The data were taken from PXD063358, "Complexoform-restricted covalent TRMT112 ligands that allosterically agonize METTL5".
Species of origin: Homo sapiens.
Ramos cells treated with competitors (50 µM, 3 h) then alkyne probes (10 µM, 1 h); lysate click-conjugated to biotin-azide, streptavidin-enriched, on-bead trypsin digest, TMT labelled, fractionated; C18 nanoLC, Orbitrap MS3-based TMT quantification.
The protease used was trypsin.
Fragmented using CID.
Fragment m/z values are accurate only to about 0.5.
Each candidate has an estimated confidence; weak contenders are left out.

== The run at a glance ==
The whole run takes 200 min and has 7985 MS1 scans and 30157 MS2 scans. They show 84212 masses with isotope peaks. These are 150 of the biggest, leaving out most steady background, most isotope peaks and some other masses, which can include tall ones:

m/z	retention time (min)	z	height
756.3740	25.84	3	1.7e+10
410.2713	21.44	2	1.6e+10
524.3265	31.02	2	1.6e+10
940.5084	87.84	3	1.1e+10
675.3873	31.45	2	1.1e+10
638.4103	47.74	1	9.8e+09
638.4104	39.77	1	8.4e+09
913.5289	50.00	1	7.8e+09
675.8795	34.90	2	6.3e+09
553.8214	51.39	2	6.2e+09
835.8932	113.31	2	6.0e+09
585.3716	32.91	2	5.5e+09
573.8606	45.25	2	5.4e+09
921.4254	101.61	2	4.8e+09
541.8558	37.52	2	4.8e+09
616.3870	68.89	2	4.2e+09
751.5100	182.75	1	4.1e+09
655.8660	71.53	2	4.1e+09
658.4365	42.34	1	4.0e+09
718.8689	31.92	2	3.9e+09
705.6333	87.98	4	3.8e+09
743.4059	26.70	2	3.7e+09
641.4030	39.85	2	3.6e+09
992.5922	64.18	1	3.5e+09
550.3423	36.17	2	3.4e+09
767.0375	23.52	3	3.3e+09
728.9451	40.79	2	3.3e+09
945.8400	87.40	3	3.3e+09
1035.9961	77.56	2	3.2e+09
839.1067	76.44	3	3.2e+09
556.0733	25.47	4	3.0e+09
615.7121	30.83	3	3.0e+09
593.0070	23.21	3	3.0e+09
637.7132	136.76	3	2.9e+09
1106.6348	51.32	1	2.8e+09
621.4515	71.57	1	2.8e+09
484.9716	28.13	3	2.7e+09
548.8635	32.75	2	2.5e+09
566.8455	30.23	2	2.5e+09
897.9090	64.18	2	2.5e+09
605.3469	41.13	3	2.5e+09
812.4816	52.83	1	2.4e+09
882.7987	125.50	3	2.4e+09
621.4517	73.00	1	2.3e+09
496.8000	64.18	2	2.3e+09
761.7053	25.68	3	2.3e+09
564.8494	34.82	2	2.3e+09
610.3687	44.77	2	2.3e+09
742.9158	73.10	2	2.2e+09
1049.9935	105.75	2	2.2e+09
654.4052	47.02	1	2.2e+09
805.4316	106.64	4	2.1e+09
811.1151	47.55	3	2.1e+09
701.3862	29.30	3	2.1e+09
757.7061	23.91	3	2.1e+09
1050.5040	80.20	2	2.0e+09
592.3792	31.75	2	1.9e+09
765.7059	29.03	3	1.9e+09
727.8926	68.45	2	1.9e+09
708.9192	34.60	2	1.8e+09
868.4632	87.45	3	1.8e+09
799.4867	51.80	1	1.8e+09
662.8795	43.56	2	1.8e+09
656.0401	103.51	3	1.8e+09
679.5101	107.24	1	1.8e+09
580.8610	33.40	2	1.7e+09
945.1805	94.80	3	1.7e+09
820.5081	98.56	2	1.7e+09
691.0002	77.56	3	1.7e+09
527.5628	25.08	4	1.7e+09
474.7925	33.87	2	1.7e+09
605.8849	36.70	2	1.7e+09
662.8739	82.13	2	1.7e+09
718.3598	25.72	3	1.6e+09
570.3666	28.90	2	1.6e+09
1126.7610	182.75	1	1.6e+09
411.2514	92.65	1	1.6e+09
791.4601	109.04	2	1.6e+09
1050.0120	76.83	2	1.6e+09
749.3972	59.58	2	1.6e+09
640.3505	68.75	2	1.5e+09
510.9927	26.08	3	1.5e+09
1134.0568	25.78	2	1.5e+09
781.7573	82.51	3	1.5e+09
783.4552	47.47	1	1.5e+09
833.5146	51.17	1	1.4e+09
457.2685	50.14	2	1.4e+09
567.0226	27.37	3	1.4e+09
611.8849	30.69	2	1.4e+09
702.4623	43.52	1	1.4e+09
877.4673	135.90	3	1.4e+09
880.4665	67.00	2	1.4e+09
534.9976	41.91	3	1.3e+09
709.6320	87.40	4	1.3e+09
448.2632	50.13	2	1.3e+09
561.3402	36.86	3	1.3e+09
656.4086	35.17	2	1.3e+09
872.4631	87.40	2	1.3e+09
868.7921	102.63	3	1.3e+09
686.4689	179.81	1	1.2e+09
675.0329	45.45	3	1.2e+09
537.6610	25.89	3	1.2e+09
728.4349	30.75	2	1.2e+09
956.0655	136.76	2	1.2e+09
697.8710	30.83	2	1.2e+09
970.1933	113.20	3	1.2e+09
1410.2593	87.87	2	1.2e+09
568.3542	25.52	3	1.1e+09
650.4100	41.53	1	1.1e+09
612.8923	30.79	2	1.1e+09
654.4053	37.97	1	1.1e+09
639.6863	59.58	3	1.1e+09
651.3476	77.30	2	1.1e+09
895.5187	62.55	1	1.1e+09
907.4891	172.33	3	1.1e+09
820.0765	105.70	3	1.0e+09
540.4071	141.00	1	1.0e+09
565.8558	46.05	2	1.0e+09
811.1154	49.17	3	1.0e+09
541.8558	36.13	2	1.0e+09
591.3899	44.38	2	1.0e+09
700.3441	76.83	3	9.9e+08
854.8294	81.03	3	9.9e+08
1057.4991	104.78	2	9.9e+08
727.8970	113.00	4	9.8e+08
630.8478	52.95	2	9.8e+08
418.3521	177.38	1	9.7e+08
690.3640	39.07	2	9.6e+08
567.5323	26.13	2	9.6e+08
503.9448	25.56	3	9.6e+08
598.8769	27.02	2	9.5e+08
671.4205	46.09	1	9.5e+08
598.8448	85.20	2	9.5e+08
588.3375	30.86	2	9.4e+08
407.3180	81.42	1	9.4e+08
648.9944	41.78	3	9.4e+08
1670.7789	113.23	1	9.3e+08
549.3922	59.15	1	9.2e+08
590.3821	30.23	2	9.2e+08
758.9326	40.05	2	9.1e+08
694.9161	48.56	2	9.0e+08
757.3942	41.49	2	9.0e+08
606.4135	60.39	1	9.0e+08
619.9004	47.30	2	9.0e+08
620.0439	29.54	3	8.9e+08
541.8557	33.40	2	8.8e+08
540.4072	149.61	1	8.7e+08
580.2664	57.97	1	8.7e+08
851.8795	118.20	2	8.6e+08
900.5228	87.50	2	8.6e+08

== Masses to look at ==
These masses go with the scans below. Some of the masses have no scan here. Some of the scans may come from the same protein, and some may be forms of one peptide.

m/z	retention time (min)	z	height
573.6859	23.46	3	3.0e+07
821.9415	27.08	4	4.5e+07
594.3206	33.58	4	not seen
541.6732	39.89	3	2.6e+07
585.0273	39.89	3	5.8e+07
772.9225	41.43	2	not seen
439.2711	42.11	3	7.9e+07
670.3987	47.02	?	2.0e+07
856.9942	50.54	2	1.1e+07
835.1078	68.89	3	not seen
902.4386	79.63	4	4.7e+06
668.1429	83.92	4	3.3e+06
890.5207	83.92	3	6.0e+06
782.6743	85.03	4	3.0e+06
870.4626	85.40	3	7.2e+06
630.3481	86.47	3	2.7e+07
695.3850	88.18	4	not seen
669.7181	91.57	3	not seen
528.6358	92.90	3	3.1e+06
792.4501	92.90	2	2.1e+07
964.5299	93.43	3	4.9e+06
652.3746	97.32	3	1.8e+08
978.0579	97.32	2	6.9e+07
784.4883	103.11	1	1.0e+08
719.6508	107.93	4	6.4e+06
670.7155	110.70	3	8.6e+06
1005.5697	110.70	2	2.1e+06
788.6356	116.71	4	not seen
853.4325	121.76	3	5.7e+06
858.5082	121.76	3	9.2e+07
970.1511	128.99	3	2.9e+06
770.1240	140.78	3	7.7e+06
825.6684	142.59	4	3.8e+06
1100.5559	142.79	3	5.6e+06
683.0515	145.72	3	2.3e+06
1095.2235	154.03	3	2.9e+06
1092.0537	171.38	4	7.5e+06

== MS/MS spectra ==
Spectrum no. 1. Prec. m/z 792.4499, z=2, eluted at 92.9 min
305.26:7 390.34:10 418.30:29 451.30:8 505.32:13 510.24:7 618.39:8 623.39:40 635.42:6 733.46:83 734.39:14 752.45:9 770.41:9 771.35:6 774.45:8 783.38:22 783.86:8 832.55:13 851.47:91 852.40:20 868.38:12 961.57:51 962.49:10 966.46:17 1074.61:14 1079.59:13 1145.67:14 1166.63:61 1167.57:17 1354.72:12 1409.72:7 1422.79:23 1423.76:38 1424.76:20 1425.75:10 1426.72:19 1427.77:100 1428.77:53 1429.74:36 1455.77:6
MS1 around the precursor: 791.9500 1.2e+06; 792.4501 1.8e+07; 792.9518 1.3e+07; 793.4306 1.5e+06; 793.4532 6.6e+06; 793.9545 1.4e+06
What each peak is:
m/z 510.24: y4
m/z 623.39: y5
m/z 752.45: y6
m/z 851.47: y7
m/z 966.46: y8
m/z 1079.59: y9
m/z 1166.63: y10
m/z 418.30: b1
m/z 505.32: b2
m/z 618.39: b3
m/z 733.46: b4
m/z 832.55: b5
m/z 961.57: b6
m/z 1074.61: b7
m/z 1145.67: b8
m/z 1409.72: b10
m/z 390.34: a1
m/z 783.38: precursor-H2O++
m/z 852.40: y7 isotope
m/z 962.49: b6 isotope
m/z 1167.57: y10 isotope
Candidates, best first:
1. (tmtpro)-LSLDVEIATYR (99%)
From: Keratin, type II cytoskeletal 1b (KRT77, Q7Z794) (or a close relative), a common contaminant

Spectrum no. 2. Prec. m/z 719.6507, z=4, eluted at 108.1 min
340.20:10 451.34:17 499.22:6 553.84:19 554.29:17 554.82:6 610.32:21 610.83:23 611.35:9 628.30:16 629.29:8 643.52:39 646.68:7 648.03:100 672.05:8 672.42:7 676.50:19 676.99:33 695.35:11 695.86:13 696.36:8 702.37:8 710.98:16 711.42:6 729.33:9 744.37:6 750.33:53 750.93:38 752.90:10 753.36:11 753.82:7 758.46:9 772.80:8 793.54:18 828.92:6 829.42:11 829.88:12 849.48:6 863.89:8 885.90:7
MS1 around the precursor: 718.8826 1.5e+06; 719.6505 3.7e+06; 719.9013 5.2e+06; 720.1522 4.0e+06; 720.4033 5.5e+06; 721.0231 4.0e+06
What each peak is:
m/z 451.34: y1
m/z 553.84: y6++
m/z 695.86: y9++
m/z 753.36: y10++
m/z 646.68: y11+++
m/z 750.33: y14+++
m/z 793.54: y15+++
m/z 499.22: b4
m/z 628.30: b5
m/z 729.33: b6
m/z 829.42: b12++
m/z 711.42: b6-H2O
m/z 610.32: b5-H2O or y7++
m/z 629.29: b5 isotope
Candidates, best first:
1. (ac)-MDPLETPIK(tmtpro)DGILYQQHVK(tmtpro) (99%)
From: Docking protein 3 (DOK3, Q7L591)

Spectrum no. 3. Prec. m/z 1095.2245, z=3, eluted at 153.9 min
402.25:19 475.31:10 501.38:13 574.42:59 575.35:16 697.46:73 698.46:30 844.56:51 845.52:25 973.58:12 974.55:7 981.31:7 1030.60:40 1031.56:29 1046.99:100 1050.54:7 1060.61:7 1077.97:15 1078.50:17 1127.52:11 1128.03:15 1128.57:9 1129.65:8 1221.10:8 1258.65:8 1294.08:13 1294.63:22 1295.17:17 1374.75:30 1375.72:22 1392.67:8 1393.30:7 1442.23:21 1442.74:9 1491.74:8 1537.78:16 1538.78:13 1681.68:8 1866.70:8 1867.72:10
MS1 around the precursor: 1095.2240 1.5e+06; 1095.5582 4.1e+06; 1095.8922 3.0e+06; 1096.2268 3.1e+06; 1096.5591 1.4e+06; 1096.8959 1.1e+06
What each peak is:
m/z 402.25: y3
m/z 501.38: y4
m/z 697.46: y6
m/z 844.56: y7
m/z 973.58: y8
m/z 1030.60: y9
m/z 1258.65: y11
m/z 475.31: b2
m/z 574.42: b3
m/z 1060.61: b7
m/z 1374.75: b10
m/z 1537.78: b11
m/z 1078.50: b16++
m/z 1128.03: b17++
m/z 1294.08: b20++
m/z 1392.67: b22++
m/z 1491.74: b24++
m/z 575.35: b3 isotope
m/z 698.46: y6 isotope
m/z 845.52: y7 isotope
m/z 974.55: y8 isotope
m/z 1031.56: y9 isotope
m/z 1375.72: b10 isotope
m/z 1538.78: b11 isotope
Candidates, best first:
1. (tmtpro)-GLVPMEENSIYSSWQEVGEFPVVVQR (99%)
From: Docking protein 3 (DOK3, Q7L591)

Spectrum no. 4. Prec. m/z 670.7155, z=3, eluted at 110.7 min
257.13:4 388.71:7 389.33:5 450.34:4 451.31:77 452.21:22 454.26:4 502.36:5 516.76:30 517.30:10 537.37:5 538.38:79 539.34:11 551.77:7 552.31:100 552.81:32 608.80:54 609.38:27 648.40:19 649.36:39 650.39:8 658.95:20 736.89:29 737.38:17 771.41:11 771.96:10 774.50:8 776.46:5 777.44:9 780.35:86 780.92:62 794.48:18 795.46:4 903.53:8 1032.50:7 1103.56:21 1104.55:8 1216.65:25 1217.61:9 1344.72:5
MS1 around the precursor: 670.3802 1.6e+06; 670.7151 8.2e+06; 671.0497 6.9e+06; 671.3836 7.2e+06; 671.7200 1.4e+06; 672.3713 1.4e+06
What each peak is:
m/z 451.31: y1
m/z 538.38: y2
m/z 794.48: y4
m/z 454.26: y5++
m/z 774.50: b4
m/z 903.53: b5
m/z 1032.50: b6
m/z 516.76: b6++
m/z 1103.56: b7
m/z 552.31: b7++
m/z 1216.65: b8
m/z 608.80: b8++
m/z 1344.72: b9
m/z 736.89: b10++
m/z 780.35: b11++
m/z 648.40: y3-H2O
m/z 649.36: y3-NH3
m/z 776.46: y4-H2O
m/z 777.44: y4-NH3
m/z 771.41: b11-H2O++
m/z 452.21: y1 isotope
m/z 539.34: y2 isotope
m/z 650.39: y3-NH3 isotope
m/z 795.46: y4 isotope
m/z 1104.55: b7 isotope
m/z 1217.61: b8 isotope
Candidates, best first:
1. (tmtpro)-LQDLEEALQQSK(tmtpro) (99%)
From: Keratin, type II cytoskeletal 1b (KRT77, Q7Z794) (or a close relative), a common contaminant

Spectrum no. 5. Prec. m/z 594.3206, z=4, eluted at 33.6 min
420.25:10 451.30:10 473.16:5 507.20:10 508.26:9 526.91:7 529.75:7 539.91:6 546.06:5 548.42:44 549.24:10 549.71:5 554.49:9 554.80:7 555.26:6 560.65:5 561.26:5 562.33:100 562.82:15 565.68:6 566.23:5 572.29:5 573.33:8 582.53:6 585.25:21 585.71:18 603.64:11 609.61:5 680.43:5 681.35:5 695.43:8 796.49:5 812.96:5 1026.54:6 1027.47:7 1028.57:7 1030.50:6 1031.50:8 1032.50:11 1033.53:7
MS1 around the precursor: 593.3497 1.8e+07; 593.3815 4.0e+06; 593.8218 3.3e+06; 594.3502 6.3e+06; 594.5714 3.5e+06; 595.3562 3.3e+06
What each peak is:
m/z 451.30: y1
m/z 548.42: y2
m/z 695.43: y3
m/z 796.49: y4
m/z 420.25: b1
m/z 529.75: b7++
m/z 549.24: y2 isotope
Candidates, best first:
1. (tmtpro)-DTEASHLAPNHTTFPK(tmtpro) (99%)
From: Selenocysteine insertion sequence-binding protein 2 (SECISBP2, Q96T21)

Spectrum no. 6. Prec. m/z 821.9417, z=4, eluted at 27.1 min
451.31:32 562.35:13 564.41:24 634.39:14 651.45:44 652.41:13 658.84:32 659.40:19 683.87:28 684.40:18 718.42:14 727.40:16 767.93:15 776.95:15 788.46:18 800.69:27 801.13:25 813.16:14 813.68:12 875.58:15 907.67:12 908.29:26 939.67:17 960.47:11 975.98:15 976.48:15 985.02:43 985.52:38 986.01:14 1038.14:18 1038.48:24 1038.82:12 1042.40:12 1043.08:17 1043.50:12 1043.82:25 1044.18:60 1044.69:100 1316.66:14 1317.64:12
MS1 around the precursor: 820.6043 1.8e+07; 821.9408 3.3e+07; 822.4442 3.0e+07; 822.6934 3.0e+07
What each peak is:
m/z 451.31: y1
m/z 564.41: y2
m/z 651.45: y3
m/z 788.46: y4
m/z 875.58: y5
m/z 1316.66: y9
m/z 658.84: y9++
m/z 960.47: y15++
m/z 1038.48: y17++
m/z 562.35: b5++
m/z 683.87: b8++
m/z 727.40: b9++
m/z 776.95: b10++
m/z 985.02: b14++
m/z 975.98: b14-H2O++
m/z 634.39: y3-NH3 or b7++
m/z 652.41: y3 isotope
Candidates, best first:
1. (tmtpro)-AGK(tmtpro)EESGVSVSNSQPTNESHSIK(tmtpro) (99%)
From: Equilibrative nucleoside transporter 1 (SLC29A1, Q99808)

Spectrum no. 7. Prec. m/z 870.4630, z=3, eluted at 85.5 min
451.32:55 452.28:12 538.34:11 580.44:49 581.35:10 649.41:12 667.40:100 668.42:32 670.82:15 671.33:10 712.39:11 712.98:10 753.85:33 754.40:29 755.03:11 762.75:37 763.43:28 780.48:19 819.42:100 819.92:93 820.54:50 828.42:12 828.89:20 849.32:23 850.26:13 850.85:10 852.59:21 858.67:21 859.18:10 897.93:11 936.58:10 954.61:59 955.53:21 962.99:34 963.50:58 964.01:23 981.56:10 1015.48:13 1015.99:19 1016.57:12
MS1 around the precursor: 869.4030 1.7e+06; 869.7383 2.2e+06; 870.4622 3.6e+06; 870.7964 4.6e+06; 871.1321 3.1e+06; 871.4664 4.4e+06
What each peak is:
m/z 451.32: y1
m/z 580.44: y2
m/z 667.40: y3
m/z 780.48: y4
m/z 954.61: y6
m/z 852.59: b5
m/z 981.56: b6
m/z 670.82: b10++
m/z 828.42: b13++
m/z 1015.48: b17++
m/z 649.41: y3-H2O
m/z 936.58: y6-H2O
m/z 712.39: b11-H2O++
m/z 819.42: b13-H2O++
m/z 962.99: b16-H2O++
m/z 452.28: y1 isotope
m/z 581.35: y2 isotope
m/z 668.42: y3 isotope
m/z 955.53: y6 isotope
Candidates, best first:
1. (tmtpro)-SLAFEEGSQSTTISSLSEK(tmtpro) (90%)
From: Serine-protein kinase ATM (ATM, Q13315)

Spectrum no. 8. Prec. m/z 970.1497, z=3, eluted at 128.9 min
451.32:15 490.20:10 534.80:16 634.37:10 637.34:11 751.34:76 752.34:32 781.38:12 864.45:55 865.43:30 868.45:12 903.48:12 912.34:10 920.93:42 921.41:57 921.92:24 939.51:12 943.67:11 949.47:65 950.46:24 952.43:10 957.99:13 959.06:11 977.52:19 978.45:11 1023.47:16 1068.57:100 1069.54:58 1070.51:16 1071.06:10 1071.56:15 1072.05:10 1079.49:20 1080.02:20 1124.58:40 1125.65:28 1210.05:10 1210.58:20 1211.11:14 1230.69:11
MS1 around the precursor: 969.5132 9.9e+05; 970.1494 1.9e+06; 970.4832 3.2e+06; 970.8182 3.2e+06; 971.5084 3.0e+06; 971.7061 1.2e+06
What each peak is:
m/z 490.20: y4
m/z 637.34: y5
m/z 751.34: y6
m/z 864.45: y7
m/z 977.52: y8
m/z 1124.58: y9
m/z 921.41: y16++
m/z 634.37: b3
m/z 781.38: b4
m/z 868.45: b5
m/z 1068.57: b7
m/z 1080.02: b17++
m/z 1210.58: b19++
m/z 949.47: b6-H2O
m/z 939.51: a6
m/z 752.34: y6 isotope
m/z 865.43: y7 isotope
m/z 950.46: b6-H2O isotope
m/z 978.45: y8 isotope
m/z 1069.54: b7 isotope
m/z 1125.65: y9 isotope
Candidates, best first:
1. (tmtpro)-SELM(ox)SVTPNTGM(ox)SLFIINFEEGR (90%)
From: Fructose-2,6-bisphosphatase TIGAR (TIGAR, Q9NQ88)

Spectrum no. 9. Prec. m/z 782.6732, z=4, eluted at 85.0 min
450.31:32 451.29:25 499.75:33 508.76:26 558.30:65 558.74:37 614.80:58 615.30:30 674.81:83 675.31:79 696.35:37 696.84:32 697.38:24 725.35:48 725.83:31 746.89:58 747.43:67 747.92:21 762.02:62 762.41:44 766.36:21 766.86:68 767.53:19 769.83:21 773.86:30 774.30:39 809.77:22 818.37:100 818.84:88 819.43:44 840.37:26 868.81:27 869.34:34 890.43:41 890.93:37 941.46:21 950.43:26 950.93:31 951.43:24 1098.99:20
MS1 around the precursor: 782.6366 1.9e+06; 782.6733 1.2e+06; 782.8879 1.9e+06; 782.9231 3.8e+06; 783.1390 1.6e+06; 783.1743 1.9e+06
What each peak is:
m/z 818.37: y12++
m/z 869.34: y13++
m/z 950.93: y14++
m/z 508.76: b7++
m/z 746.89: b11++
m/z 840.37: b13++
m/z 890.43: b14++
m/z 941.46: y14-H2O++
m/z 766.36: b12-H2O++
Candidates, best first:
1. (tmtpro)-APTIETVVLYTGETPSEQDQGK(tmtpro)R (60%)
From: Large ribosomal subunit protein bL32m (MRPL32, Q9BYC8), if the peptide is right

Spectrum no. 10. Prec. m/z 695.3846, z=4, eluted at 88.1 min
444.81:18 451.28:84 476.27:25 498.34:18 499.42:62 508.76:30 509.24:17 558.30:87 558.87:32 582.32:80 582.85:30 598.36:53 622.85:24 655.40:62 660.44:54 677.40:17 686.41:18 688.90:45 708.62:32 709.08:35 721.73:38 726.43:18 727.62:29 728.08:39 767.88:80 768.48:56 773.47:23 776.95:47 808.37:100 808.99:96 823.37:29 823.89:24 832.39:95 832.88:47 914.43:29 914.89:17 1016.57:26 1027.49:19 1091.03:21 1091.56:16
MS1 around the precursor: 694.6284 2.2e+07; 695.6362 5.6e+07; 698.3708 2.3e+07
What each peak is:
m/z 451.28: y1
m/z 598.36: y2
m/z 655.40: y3
m/z 726.43: y4
m/z 476.27: y6++
m/z 688.90: y10++
m/z 767.88: y12++
m/z 832.39: y13++
m/z 660.44: b3
m/z 773.47: b4
m/z 444.81: b5++
m/z 1016.57: b6
m/z 622.85: b8++
m/z 808.37: b12++
m/z 914.43: b14++
m/z 1027.49: b16++
m/z 1091.03: b18++
Candidates, best first:
1. (tmtpro)-LLELDQVEGTGRPDPQAGFK(tmtpro) (99%)
From: Docking protein 3 (DOK3, Q7L591)

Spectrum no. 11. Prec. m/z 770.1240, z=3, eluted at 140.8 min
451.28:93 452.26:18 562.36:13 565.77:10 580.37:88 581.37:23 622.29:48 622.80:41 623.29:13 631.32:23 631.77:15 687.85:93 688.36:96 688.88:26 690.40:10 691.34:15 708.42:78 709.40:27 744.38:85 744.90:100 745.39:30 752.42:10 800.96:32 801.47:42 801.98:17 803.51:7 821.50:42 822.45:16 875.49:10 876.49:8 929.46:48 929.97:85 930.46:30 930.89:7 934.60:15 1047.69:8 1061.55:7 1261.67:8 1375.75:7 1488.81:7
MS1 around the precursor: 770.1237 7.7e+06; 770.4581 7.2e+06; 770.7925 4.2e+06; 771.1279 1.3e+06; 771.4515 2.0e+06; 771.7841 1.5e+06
What each peak is:
m/z 451.28: y1
m/z 580.37: y2
m/z 708.42: y3
m/z 821.50: y4
m/z 934.60: y5
m/z 1047.69: y6
m/z 875.49: b6
m/z 1061.55: b8
m/z 1261.67: b10
m/z 631.32: b10++
m/z 688.36: b11++
m/z 744.90: b12++
m/z 801.47: b13++
m/z 929.97: b15++
m/z 562.36: y2-H2O
m/z 690.40: y3-H2O
m/z 691.34: y3-NH3
m/z 803.51: y4-H2O
m/z 565.77: b9-H2O++
m/z 622.29: b10-H2O++
m/z 452.26: y1 isotope
m/z 581.37: y2 isotope
m/z 709.40: y3 isotope
m/z 822.45: y4 isotope
Candidates, best first:
1. (tmtpro)-AGIDTIGESILILQEK(tmtpro) (99%)
From: Helicase POLQ-like (HELQ, Q8TDG4)

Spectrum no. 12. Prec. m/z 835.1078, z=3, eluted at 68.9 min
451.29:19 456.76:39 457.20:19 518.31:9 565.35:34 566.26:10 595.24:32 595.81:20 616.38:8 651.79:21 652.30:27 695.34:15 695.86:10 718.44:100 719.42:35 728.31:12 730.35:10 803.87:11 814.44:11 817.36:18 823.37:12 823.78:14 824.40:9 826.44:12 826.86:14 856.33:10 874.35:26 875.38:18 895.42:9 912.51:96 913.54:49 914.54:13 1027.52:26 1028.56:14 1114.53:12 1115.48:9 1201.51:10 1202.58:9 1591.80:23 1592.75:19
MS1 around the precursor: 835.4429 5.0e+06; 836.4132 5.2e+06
What each peak is:
m/z 451.29: y1
m/z 565.35: y2
m/z 728.31: y3
m/z 912.51: y5
m/z 456.76: y5++
m/z 1027.52: y6
m/z 1114.53: y7
m/z 1201.51: y8
m/z 518.31: b2
m/z 718.44: b4
m/z 595.24: b9++
m/z 652.30: b10++
m/z 695.34: b11++
m/z 1591.80: b13
m/z 895.42: y5-NH3
m/z 730.35: b12-H2O++ or b12-NH3++
m/z 566.26: y2 isotope
m/z 719.42: b4 isotope
m/z 913.54: y5 isotope
m/z 1028.56: y6 isotope
m/z 1115.48: y7 isotope
m/z 1202.58: y8 isotope
m/z 1592.75: b13 isotope
Candidates, best first:
1. (tmtpro)-NVSIPSSEALSSDPSYNK(tmtpro) (99%)
From: Selenocysteine insertion sequence-binding protein 2 (SECISBP2, Q96T21)

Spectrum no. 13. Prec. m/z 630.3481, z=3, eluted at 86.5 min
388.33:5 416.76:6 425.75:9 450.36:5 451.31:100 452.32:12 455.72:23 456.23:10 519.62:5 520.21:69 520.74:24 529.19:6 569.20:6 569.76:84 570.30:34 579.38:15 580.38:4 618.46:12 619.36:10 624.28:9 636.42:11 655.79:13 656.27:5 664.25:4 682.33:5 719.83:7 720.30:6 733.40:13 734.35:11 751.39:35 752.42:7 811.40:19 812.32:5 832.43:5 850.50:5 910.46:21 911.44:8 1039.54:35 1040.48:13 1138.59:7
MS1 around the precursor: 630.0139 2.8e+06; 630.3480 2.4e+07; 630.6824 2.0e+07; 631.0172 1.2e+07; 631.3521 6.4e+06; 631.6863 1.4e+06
What each peak is:
m/z 451.31: y1
m/z 579.38: y2
m/z 636.42: y3
m/z 751.39: y4
m/z 850.50: y5
m/z 425.75: y5++
m/z 682.33: b3
m/z 811.40: b4
m/z 910.46: b5
m/z 455.72: b5++
m/z 1039.54: b6
m/z 520.21: b6++
m/z 1138.59: b7
m/z 569.76: b7++
m/z 655.79: b9++
m/z 733.40: y4-H2O
m/z 832.43: y5-H2O
m/z 416.76: y5-H2O++
m/z 618.46: b8-H2O++ or y3-H2O
m/z 624.28: precursor-H2O+++
m/z 580.38: y2 isotope
m/z 752.42: y4 isotope
m/z 812.32: b4 isotope
m/z 911.44: b5 isotope
m/z 1040.48: b6 isotope
Candidates, best first:
1. (tmtpro)-FVMEVEVDGQK(tmtpro) (99%)
From: Spermatid perinuclear RNA-binding protein (STRBP, Q96SI9) (or a close relative)

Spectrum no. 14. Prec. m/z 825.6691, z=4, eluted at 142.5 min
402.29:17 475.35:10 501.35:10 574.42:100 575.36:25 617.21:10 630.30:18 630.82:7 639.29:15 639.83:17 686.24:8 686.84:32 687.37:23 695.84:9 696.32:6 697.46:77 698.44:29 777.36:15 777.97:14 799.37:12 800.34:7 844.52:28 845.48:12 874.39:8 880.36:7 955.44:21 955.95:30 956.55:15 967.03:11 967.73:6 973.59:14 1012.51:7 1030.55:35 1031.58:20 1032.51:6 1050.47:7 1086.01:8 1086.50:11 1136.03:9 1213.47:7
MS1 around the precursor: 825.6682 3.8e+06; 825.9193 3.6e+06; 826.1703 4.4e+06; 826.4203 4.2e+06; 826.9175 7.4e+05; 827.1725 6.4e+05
Against scan 3, this peptide measures about 16.00 Da heavier. Shared peaks include scan 3's b2, b3, y3, y4, y6, y7, y8 and y9. Shifted by that mass, divided by the ion's charge: scan 3's b16++ to 1086.50, b17++ to 1136.03.
What each peak is:
m/z 402.29: y3
m/z 501.35: y4
m/z 697.46: y6
m/z 844.52: y7
m/z 973.59: y8
m/z 1030.55: y9
m/z 874.39: y15++
m/z 955.95: y16++
m/z 475.35: b2
m/z 574.42: b3
m/z 1086.50: b16++
m/z 1136.03: b17++
m/z 575.36: b3 isotope
m/z 698.44: y6 isotope
m/z 845.48: y7 isotope
m/z 1031.58: y9 isotope
Candidates, best first:
1. (tmtpro)-GLVPM(ox)EENSIYSSWQEVGEFPVVVQR (90%)
From: Docking protein 3 (DOK3, Q7L591)

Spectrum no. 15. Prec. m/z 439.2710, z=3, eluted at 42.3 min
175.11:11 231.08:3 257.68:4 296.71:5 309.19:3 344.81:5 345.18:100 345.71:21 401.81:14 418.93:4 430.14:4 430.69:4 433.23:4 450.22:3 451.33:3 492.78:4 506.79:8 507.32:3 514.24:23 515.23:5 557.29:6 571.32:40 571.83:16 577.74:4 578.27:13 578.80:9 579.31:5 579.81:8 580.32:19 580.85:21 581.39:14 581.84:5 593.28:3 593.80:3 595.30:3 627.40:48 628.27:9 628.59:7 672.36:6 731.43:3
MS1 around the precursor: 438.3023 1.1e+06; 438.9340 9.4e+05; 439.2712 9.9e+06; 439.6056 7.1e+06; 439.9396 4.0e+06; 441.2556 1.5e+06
What each peak is:
m/z 175.11: y1
m/z 514.24: y4
m/z 257.68: y4++
m/z 627.40: y5
m/z 345.18: b3++
m/z 401.81: b4++
m/z 450.22: b5++
m/z 506.79: b6++
m/z 571.32: b7++
m/z 672.36: b3-NH3
m/z 515.23: y4 isotope
m/z 628.27: y5 isotope
Candidates, best first:
1. (tmtpro)-RLDLPIER (99%)
From: CTP synthase 1 (CTPS1, P17812)

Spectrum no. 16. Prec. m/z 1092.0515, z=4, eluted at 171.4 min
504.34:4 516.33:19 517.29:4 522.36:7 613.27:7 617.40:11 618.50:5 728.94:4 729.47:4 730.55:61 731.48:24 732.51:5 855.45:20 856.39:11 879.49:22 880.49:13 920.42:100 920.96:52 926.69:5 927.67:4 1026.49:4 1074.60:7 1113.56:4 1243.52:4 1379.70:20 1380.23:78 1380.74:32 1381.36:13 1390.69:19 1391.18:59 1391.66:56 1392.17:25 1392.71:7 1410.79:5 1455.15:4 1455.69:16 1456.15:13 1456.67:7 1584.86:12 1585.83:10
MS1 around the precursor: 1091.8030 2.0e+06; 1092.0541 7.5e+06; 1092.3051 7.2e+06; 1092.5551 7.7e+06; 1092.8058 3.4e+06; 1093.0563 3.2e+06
What each peak is:
m/z 522.36: y4
m/z 879.49: y7
m/z 1026.49: y8
m/z 1113.56: y9
m/z 1391.18: y25++
m/z 1455.15: y26++
m/z 504.34: b2
m/z 617.40: b3
m/z 730.55: b4
m/z 926.69: b6
m/z 1584.86: b12
m/z 618.50: b3 isotope
m/z 731.48: b4 isotope
m/z 880.49: y7 isotope
m/z 1585.83: b12 isotope
Candidates, best first:
1. (tmtpro)-QALIPVDEDGLEPQVC(cam)VIELGGTVGDIESM(ox)PFIEAFR isolated at M+1 (70%)
2. (tmtpro)-Q(deam)ALIPVDEDGLEPQVC(cam)VIELGGTVGDIESM(ox)PFIEAFR (10%)
The 1 Da shift has two readings: isotope or deamidation.
From: CTP synthase 1 (CTPS1, P17812)

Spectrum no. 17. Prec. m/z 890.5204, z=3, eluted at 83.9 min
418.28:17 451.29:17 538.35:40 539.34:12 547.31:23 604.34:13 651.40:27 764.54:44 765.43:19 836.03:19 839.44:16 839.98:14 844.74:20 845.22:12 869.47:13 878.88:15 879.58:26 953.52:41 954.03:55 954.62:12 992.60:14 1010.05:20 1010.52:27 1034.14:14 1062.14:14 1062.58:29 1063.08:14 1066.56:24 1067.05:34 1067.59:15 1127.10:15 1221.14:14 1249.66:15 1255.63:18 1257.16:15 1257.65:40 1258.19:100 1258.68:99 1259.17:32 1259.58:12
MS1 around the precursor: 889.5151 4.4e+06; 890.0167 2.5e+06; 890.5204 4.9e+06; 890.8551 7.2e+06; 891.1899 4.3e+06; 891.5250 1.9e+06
What each peak is:
m/z 451.29: y1
m/z 538.35: y2
m/z 651.40: y3
m/z 764.54: y4
m/z 879.58: y5
m/z 992.60: y6
m/z 1062.58: y14++
m/z 1127.10: y15++
m/z 418.28: b1
m/z 547.31: b2
m/z 604.34: b3
m/z 839.44: b10++
m/z 953.52: b12++
m/z 1010.52: b13++
m/z 1067.05: b14++
m/z 869.47: b6-H2O
m/z 539.34: y2 isotope
m/z 765.43: y4 isotope
Candidates, best first:
1. (tmtpro)-LEGPGEQETK(tmtpro)LDLISK(tmtpro) (99%)
From: Equilibrative nucleoside transporter 1 (SLC29A1, Q99808)

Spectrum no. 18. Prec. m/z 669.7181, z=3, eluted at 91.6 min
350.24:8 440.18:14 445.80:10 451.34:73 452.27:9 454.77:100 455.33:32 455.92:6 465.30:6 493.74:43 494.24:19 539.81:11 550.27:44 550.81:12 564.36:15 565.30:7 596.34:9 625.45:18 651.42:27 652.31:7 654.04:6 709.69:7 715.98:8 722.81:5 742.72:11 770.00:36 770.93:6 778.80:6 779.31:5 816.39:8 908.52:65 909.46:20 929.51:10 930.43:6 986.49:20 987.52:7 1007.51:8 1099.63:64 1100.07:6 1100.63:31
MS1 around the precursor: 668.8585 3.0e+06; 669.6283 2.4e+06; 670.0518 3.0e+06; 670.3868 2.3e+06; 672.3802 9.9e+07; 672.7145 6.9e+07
What each peak is:
m/z 451.34: y1
m/z 564.36: y2
m/z 651.42: y3
m/z 908.52: y5
m/z 454.77: y5++
m/z 539.81: y7++
m/z 596.34: y8++
m/z 816.39: b5
m/z 929.51: b6
m/z 465.30: b6++
m/z 986.49: b7
m/z 493.74: b7++
m/z 1099.63: b8
m/z 550.27: b8++
m/z 770.00: b12-H2O++
m/z 452.27: y1 isotope
m/z 565.30: y2 isotope
m/z 652.31: y3 isotope
m/z 909.46: y5 isotope
m/z 930.43: b6 isotope
m/z 987.52: b7 isotope
Candidates, best first:
1. (tmtpro)-EGPVEIGLPC(cam)SIK(tmtpro) (99%)
From: Protein kinase C theta type (PRKCQ, Q04759)

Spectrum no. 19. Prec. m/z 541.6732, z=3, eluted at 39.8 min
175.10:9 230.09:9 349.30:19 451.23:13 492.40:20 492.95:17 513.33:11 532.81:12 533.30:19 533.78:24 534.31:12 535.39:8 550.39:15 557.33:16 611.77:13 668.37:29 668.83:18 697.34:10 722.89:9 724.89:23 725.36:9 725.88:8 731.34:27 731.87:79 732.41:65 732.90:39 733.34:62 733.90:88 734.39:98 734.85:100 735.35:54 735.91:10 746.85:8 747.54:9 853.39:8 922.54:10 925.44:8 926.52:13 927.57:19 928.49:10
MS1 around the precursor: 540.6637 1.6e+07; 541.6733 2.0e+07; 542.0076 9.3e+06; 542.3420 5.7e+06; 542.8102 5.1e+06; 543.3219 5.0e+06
What each peak is:
m/z 175.10: y1
m/z 230.09: y4++
m/z 557.33: y5
m/z 533.78: b4++
m/z 611.77: b6++
m/z 668.83: b7++
m/z 724.89: b8++
Candidates, best first:
1. (tmtpro)-AK(tmtpro)EEVGLLR (90%)
From: Serine-protein kinase ATM (ATM, Q13315)

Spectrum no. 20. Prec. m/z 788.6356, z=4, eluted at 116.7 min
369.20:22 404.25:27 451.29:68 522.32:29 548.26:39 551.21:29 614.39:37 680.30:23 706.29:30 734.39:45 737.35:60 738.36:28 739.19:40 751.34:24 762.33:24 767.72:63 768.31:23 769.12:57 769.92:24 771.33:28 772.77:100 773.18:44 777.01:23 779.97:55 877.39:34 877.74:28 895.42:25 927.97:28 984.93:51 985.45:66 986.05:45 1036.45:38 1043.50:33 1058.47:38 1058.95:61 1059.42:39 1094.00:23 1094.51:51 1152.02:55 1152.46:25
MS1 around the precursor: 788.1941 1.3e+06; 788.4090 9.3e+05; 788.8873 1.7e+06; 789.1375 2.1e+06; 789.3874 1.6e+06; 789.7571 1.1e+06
What each peak is:
m/z 451.29: y3
m/z 734.39: y5
m/z 985.45: y15++
m/z 1058.95: y16++
m/z 706.29: y16+++
m/z 1094.00: y17++
m/z 1152.02: y18++
m/z 768.31: y18+++
m/z 404.25: b1
m/z 551.21: b2
m/z 680.30: b3
m/z 737.35: b4
m/z 369.20: b4++
m/z 1036.45: b7
m/z 738.36: b4 isotope
Candidates, best first:
1. (tmtpro)-VM(ox)EGLDAFDDLM(ox)QHTHIQPWYLR (90%)
From: Prostaglandin E synthase 2 (PTGES2, Q9H7Z7)

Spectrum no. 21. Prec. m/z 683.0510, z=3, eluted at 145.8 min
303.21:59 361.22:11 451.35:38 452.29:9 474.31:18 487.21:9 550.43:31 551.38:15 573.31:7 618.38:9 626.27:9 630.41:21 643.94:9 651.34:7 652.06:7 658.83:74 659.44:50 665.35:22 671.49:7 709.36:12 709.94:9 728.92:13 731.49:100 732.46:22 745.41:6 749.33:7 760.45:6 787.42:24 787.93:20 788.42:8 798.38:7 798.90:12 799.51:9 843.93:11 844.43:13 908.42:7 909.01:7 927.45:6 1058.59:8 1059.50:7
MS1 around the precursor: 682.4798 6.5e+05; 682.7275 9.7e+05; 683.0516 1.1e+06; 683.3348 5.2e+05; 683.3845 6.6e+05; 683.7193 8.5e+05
What each peak is:
m/z 361.22: y3
m/z 474.31: y4
m/z 573.31: y5
m/z 630.41: y6
m/z 618.38: b3
m/z 709.36: b10++
m/z 787.42: b12++
m/z 844.43: b13++
m/z 908.42: b14++
m/z 728.92: b11-H2O++
m/z 658.83: y12++ or b9++
m/z 731.49: b4 or y7
Candidates, best first:
1. (tmtpro)-AELIPLM(ox)EVTGVLEGR (90%)
From: Helicase POLQ-like (HELQ, Q8TDG4)

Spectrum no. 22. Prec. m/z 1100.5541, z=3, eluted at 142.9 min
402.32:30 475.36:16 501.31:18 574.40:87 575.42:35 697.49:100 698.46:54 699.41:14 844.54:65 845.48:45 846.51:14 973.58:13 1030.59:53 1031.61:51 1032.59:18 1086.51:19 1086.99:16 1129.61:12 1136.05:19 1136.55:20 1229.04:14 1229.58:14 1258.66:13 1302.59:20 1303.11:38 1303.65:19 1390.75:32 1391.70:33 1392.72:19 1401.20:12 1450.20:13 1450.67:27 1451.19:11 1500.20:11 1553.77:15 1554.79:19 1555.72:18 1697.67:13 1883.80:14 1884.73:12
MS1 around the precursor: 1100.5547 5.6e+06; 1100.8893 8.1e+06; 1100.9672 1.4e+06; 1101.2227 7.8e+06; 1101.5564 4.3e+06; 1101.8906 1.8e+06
The same neutral mass as scan 14, at another charge and at about the same time. Shared peaks include scan 14's b16++, b17++, y3, y4, y6, y7, y8 and y9.
What each peak is:
m/z 402.32: y3
m/z 501.31: y4
m/z 697.49: y6
m/z 844.54: y7
m/z 973.58: y8
m/z 1030.59: y9
m/z 1129.61: y10
m/z 1258.66: y11
m/z 475.36: b2
m/z 574.40: b3
m/z 1390.75: b10
m/z 1553.77: b11
m/z 1086.51: b16++
m/z 1136.05: b17++
m/z 1229.04: b19++
m/z 1302.59: b20++
m/z 1450.20: b23++
m/z 575.42: b3 isotope
m/z 698.46: y6 isotope
m/z 845.48: y7 isotope
Candidates, best first:
1. (tmtpro)-GLVPM(ox)EENSIYSSWQEVGEFPVVVQR (90%)
From: Docking protein 3 (DOK3, Q7L591)

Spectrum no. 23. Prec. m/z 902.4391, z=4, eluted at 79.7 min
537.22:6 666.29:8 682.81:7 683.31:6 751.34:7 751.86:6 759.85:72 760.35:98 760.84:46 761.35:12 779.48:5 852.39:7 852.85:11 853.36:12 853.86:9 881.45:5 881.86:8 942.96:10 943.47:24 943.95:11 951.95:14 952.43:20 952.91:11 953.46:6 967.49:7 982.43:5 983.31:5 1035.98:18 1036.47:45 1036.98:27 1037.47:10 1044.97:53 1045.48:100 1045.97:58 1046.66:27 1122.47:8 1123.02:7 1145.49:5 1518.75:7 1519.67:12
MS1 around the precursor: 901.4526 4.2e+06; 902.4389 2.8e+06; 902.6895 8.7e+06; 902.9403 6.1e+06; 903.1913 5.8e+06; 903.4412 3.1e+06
What each peak is:
m/z 537.22: y4
m/z 666.29: y5
m/z 779.48: y6
m/z 967.49: y8
m/z 682.81: y12++
m/z 1518.75: y14
m/z 759.85: y14++
m/z 853.36: y15++
m/z 952.43: b15++
m/z 1045.48: b16++
m/z 1122.47: b18++
m/z 942.96: b15-H2O++
m/z 1035.98: b16-H2O++
m/z 943.95: y25+++ or y17-H2O++
Candidates, best first:
1. (tmtpro)-SPTTSPIYHNGQDLSWPGPANDSTLEAQYR (90%)
From: Docking protein 3 (DOK3, Q7L591)

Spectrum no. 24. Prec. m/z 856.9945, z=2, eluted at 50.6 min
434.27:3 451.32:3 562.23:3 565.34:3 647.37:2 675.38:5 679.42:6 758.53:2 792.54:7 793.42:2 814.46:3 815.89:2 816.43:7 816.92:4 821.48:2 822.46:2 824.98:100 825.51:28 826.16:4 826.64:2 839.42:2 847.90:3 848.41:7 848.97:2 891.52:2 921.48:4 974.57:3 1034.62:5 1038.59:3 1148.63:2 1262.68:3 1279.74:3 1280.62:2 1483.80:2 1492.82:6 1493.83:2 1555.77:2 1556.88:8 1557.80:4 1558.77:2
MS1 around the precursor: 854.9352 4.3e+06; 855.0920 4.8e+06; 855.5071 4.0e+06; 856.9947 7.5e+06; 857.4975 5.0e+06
What each peak is:
m/z 451.32: y1
m/z 565.34: y2
m/z 679.42: y3
m/z 792.54: y4
m/z 891.52: y5
m/z 1038.59: y6
m/z 1279.74: y8
m/z 562.23: b2
m/z 675.38: b3
m/z 822.46: b4
m/z 921.48: b5
m/z 1034.62: b6
m/z 1148.63: b7
m/z 647.37: a3
m/z 847.90: precursor-H2O++
m/z 793.42: y4 isotope
m/z 1280.62: y8 isotope
Candidates, best first:
1. (tmtpro)-EQIM(ox)VLNNK(tmtpro) (99%)
From: Keratin, type II cytoskeletal 1b (KRT77, Q7Z794) (or a close relative), a common contaminant

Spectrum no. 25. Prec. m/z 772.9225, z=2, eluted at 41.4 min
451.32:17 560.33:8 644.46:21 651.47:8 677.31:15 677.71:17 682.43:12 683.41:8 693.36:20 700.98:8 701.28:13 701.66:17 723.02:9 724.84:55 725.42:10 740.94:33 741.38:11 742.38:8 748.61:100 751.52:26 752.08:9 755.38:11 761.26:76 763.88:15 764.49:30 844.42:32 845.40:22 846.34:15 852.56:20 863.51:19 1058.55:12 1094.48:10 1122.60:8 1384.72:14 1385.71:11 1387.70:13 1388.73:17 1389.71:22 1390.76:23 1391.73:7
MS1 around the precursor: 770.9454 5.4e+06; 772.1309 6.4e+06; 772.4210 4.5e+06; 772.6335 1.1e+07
What each peak is:
m/z 451.32: y1
m/z 682.43: y3
m/z 852.56: y5
m/z 693.36: b4
m/z 863.51: b6
m/z 1094.48: b8
m/z 560.33: b3-H2O
m/z 763.88: precursor-H2O++
Candidates, best first:
1. (tmtpro)-AAMDAVC(cam)AK(tmtpro) (98%)
From: N-alpha-acetyltransferase 40 (NAA40, Q86UY6)

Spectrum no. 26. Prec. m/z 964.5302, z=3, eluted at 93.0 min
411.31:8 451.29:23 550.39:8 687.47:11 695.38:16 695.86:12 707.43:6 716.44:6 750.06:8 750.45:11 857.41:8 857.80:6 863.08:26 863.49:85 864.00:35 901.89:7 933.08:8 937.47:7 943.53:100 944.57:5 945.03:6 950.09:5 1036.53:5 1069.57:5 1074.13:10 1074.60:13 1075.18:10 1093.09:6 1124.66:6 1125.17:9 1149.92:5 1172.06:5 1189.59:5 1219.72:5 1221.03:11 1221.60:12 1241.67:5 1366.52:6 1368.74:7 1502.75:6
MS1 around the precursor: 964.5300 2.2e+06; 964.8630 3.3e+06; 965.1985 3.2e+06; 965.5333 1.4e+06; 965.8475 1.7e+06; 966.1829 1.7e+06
Relative to scan 2, the neutral mass is about 16.00 Da heavier. Recurring here: scan 2's y1, y9++ and y14+++.
What each peak is:
m/z 451.29: y1
m/z 550.39: y2
m/z 687.47: y3
m/z 943.53: y5
m/z 1219.72: y7
m/z 695.38: y9++
m/z 1074.60: y13++
m/z 716.44: y13+++
m/z 1125.17: y14++
m/z 750.45: y14+++
m/z 863.49: y17+++
m/z 1502.75: b10
m/z 1221.60: b18++
m/z 937.47: b8-H2O
m/z 944.57: y5 isotope
Candidates, best first:
1. (ac)-M(ox)DPLETPIK(tmtpro)DGILYQQHVK(tmtpro) (99%)
From: Docking protein 3 (DOK3, Q7L591)

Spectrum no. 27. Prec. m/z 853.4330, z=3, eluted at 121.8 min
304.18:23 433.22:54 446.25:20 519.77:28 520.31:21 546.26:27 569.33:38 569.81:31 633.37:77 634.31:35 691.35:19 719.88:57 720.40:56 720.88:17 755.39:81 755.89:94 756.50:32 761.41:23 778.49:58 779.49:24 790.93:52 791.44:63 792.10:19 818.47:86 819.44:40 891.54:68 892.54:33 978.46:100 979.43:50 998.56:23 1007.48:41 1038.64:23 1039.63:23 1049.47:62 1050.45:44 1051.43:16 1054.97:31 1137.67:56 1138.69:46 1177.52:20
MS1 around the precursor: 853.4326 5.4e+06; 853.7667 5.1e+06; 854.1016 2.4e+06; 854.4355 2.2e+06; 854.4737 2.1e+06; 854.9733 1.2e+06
What each peak is:
m/z 304.18: y2
m/z 433.22: y3
m/z 546.26: y4
m/z 633.37: y5
m/z 761.41: y6
m/z 818.47: y7
m/z 978.46: y8
m/z 1049.47: y9
m/z 1177.52: y11
m/z 778.49: b5
m/z 891.54: b6
m/z 446.25: b6++
m/z 1038.64: b7
m/z 519.77: b7++
m/z 1137.67: b8
m/z 691.35: b10++
m/z 719.88: b11++
m/z 755.89: b12++
m/z 790.93: b13++
m/z 1007.48: b17++
m/z 634.31: y5 isotope
m/z 779.49: b5 isotope
m/z 819.44: y7 isotope
m/z 892.54: b6 isotope
m/z 979.43: y8 isotope
m/z 1050.45: y9 isotope
m/z 1138.69: b8 isotope
Candidates, best first:
1. (tmtpro)-FVAGVIFVDEGAAC(cam)GQSLEER (99%)
From: Cytoplasmic tRNA 2-thiolation protein 2 (CTU2, Q2VPK5)

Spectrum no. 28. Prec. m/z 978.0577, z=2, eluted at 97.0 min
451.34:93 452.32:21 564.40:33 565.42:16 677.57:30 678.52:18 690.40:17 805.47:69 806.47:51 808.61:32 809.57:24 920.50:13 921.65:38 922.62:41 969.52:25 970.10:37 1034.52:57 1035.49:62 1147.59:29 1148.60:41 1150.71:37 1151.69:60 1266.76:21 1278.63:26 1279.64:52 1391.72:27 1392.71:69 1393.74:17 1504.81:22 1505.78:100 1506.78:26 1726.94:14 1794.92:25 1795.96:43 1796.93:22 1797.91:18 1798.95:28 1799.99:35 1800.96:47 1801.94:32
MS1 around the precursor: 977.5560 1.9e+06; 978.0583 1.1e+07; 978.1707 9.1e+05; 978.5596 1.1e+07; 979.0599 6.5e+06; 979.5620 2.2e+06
What each peak is:
m/z 451.34: y1
m/z 921.65: y5
m/z 1034.52: y6
m/z 1147.59: y7
m/z 808.61: b4
m/z 1504.81: b10
Candidates, best first:
1. (tmtpro)-M(ox)IENLLDLNQK(tmtpro) (99%)
From: Isoform 3 of Bridge-like lipid transfer protein family member 2 (BLTP2, Q14667-3)

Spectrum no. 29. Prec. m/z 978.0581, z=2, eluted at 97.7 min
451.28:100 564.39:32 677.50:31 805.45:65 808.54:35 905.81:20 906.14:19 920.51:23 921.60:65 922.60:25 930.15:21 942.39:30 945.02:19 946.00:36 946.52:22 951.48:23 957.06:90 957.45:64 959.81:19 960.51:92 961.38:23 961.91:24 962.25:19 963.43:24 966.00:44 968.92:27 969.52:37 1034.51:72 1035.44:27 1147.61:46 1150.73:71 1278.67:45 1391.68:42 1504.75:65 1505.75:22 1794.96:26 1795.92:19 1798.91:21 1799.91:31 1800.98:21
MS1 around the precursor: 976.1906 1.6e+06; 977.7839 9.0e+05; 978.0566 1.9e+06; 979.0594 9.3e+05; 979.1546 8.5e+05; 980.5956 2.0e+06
The same precursor as scan 28. Recurring here: scan 28's b4, b10, y1, y5 and y7.
What each peak is:
m/z 451.28: y1
m/z 921.60: y5
m/z 1147.61: y7
m/z 808.54: b4
m/z 1504.75: b10
m/z 1034.51: y6 or b6
m/z 968.92: precursor-H2O++
m/z 922.60: y5 isotope
m/z 1505.75: b10 isotope
Candidates, best first:
1. (tmtpro)-M(ox)IENLLDLNQK(tmtpro) (65%)
From: Isoform 3 of Bridge-like lipid transfer protein family member 2 (BLTP2, Q14667-3), if the peptide is right

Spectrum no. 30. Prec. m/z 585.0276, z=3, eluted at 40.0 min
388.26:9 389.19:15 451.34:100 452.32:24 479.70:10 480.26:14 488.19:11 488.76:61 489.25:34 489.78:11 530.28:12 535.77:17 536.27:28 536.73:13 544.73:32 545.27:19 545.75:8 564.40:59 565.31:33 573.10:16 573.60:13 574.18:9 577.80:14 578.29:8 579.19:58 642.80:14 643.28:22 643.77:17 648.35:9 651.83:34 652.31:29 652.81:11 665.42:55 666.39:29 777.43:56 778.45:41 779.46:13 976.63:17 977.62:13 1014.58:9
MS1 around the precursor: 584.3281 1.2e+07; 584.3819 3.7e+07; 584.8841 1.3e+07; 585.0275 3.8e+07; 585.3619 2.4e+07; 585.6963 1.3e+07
What each peak is:
m/z 451.34: y1
m/z 564.40: y2
m/z 665.42: y3
m/z 976.63: y6
m/z 489.25: y6++
m/z 648.35: b3
m/z 777.43: b4
m/z 389.19: b4++
m/z 488.19: b6++
m/z 544.73: b7++
m/z 651.83: b9++
m/z 535.77: b7-H2O++
m/z 579.19: precursor-H2O+++
m/z 452.32: y1 isotope
m/z 666.39: y3 isotope
m/z 977.62: y6 isotope
Candidates, best first:
1. NTK(tmtpro)EPTLTLK(tmtpro) (99%)
From: Spermatid perinuclear RNA-binding protein (STRBP, Q96SI9)

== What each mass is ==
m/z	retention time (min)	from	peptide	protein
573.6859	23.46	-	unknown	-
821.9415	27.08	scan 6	(tmtpro)-AGK(tmtpro)EESGVSVSNSQPTNESHSIK(tmtpro)	SLC29A1
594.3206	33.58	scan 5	(tmtpro)-DTEASHLAPNHTTFPK(tmtpro)	SECISBP2
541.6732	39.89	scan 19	(tmtpro)-AK(tmtpro)EEVGLLR	ATM
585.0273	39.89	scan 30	NTK(tmtpro)EPTLTLK(tmtpro)	STRBP
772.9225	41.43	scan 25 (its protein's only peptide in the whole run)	(tmtpro)-AAMDAVC(cam)AK(tmtpro)	NAA40 (rests on one peptide)
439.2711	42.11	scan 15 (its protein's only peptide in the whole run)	(tmtpro)-RLDLPIER	CTPS1 (rests on one peptide)
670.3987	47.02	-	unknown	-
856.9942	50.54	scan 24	(tmtpro)-EQIM(ox)VLNNK(tmtpro)	KRT77 (or a close relative), a contaminant
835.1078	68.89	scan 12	(tmtpro)-NVSIPSSEALSSDPSYNK(tmtpro)	SECISBP2
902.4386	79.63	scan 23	(tmtpro)-SPTTSPIYHNGQDLSWPGPANDSTLEAQYR	DOK3
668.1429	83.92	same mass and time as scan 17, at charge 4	(tmtpro)-LEGPGEQETK(tmtpro)LDLISK(tmtpro)	SLC29A1
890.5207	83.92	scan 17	(tmtpro)-LEGPGEQETK(tmtpro)LDLISK(tmtpro)	SLC29A1
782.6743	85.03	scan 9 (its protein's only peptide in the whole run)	(tmtpro)-APTIETVVLYTGETPSEQDQGK(tmtpro)R (uncertain)	MRPL32, if the peptide is right (rests on one peptide)
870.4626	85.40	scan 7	(tmtpro)-SLAFEEGSQSTTISSLSEK(tmtpro)	ATM
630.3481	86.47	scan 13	(tmtpro)-FVMEVEVDGQK(tmtpro)	STRBP (or a close relative)
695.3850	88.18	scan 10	(tmtpro)-LLELDQVEGTGRPDPQAGFK(tmtpro)	DOK3
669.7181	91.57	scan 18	(tmtpro)-EGPVEIGLPC(cam)SIK(tmtpro)	PRKCQ
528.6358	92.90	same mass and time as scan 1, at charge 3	(tmtpro)-LSLDVEIATYR	KRT77 (or a close relative), a contaminant
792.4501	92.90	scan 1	(tmtpro)-LSLDVEIATYR	KRT77 (or a close relative), a contaminant
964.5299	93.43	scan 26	(ac)-M(ox)DPLETPIK(tmtpro)DGILYQQHVK(tmtpro)	DOK3
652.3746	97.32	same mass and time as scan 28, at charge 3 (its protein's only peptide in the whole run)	(tmtpro)-M(ox)IENLLDLNQK(tmtpro)	BLTP2 (rests on one peptide)
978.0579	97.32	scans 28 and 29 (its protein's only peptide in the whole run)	(tmtpro)-M(ox)IENLLDLNQK(tmtpro)	BLTP2 (rests on one peptide)
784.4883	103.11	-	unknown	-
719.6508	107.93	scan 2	(ac)-MDPLETPIK(tmtpro)DGILYQQHVK(tmtpro)	DOK3
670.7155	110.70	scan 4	(tmtpro)-LQDLEEALQQSK(tmtpro)	KRT77 (or a close relative), a contaminant
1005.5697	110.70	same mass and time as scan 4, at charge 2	(tmtpro)-LQDLEEALQQSK(tmtpro)	KRT77 (or a close relative), a contaminant
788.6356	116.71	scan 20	(tmtpro)-VM(ox)EGLDAFDDLM(ox)QHTHIQPWYLR	PTGES2
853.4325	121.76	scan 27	(tmtpro)-FVAGVIFVDEGAAC(cam)GQSLEER	CTU2
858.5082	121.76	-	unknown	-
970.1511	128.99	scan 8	(tmtpro)-SELM(ox)SVTPNTGM(ox)SLFIINFEEGR	TIGAR
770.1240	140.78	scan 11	(tmtpro)-AGIDTIGESILILQEK(tmtpro)	HELQ
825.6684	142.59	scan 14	(tmtpro)-GLVPM(ox)EENSIYSSWQEVGEFPVVVQR	DOK3
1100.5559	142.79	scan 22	(tmtpro)-GLVPM(ox)EENSIYSSWQEVGEFPVVVQR	DOK3
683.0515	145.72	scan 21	(tmtpro)-AELIPLM(ox)EVTGVLEGR	HELQ
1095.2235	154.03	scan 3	(tmtpro)-GLVPMEENSIYSSWQEVGEFPVVVQR	DOK3
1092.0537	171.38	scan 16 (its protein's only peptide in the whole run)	(tmtpro)-QALIPVDEDGLEPQVC(cam)VIELGGTVGDIESM(ox)PFIEAFR isolated at M+1 (uncertain)	CTPS1 (rests on one peptide)

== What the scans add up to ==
- Scans 1, 4 and 24: 3 peptides of Keratin, type II cytoskeletal 1b (KRT77, Q7Z794), a common contaminant. These scans cover residues 166-174, 428-439 and 457-467 of its 578 residues. 1 of the peptides could also come from a close relative.
- Scans 2, 3, 10, 14, 22, 23 and 26: 4 peptides of Docking protein 3 (DOK3, Q7L591). These scans cover residues 57-75, 198-223, 425-454 and 456-475 of its 496 residues.
- Scans 5 and 12: 2 peptides of Selenocysteine insertion sequence-binding protein 2 (SECISBP2, Q96T21). These scans cover residues 336-353 and 608-623 of its 854 residues.
- Scans 6 and 17: 2 peptides of Equilibrative nucleoside transporter 1 (SLC29A1, Q99808). These scans cover residues 240-255 and 261-283 of its 456 residues.
- Scans 7 and 19: 2 peptides of Serine-protein kinase ATM (ATM, Q13315). These scans cover residues 1974-1992 and 2420-2428 of its 3056 residues.
- Scans 11 and 21: 2 peptides of Helicase POLQ-like (HELQ, Q8TDG4). These scans cover residues 711-726 and 1008-1023 of its 1101 residues.
- Scans 13 and 30: 2 peptides of Spermatid perinuclear RNA-binding protein (STRBP, Q96SI9). These scans cover residues 152-161 and 541-551 of its 672 residues. 1 of the peptides could also come from a close relative.
- Scans 15 and 16: 2 peptides of CTP synthase 1 (CTPS1, P17812). These scans cover residues 128-164 and 269-276 of its 591 residues.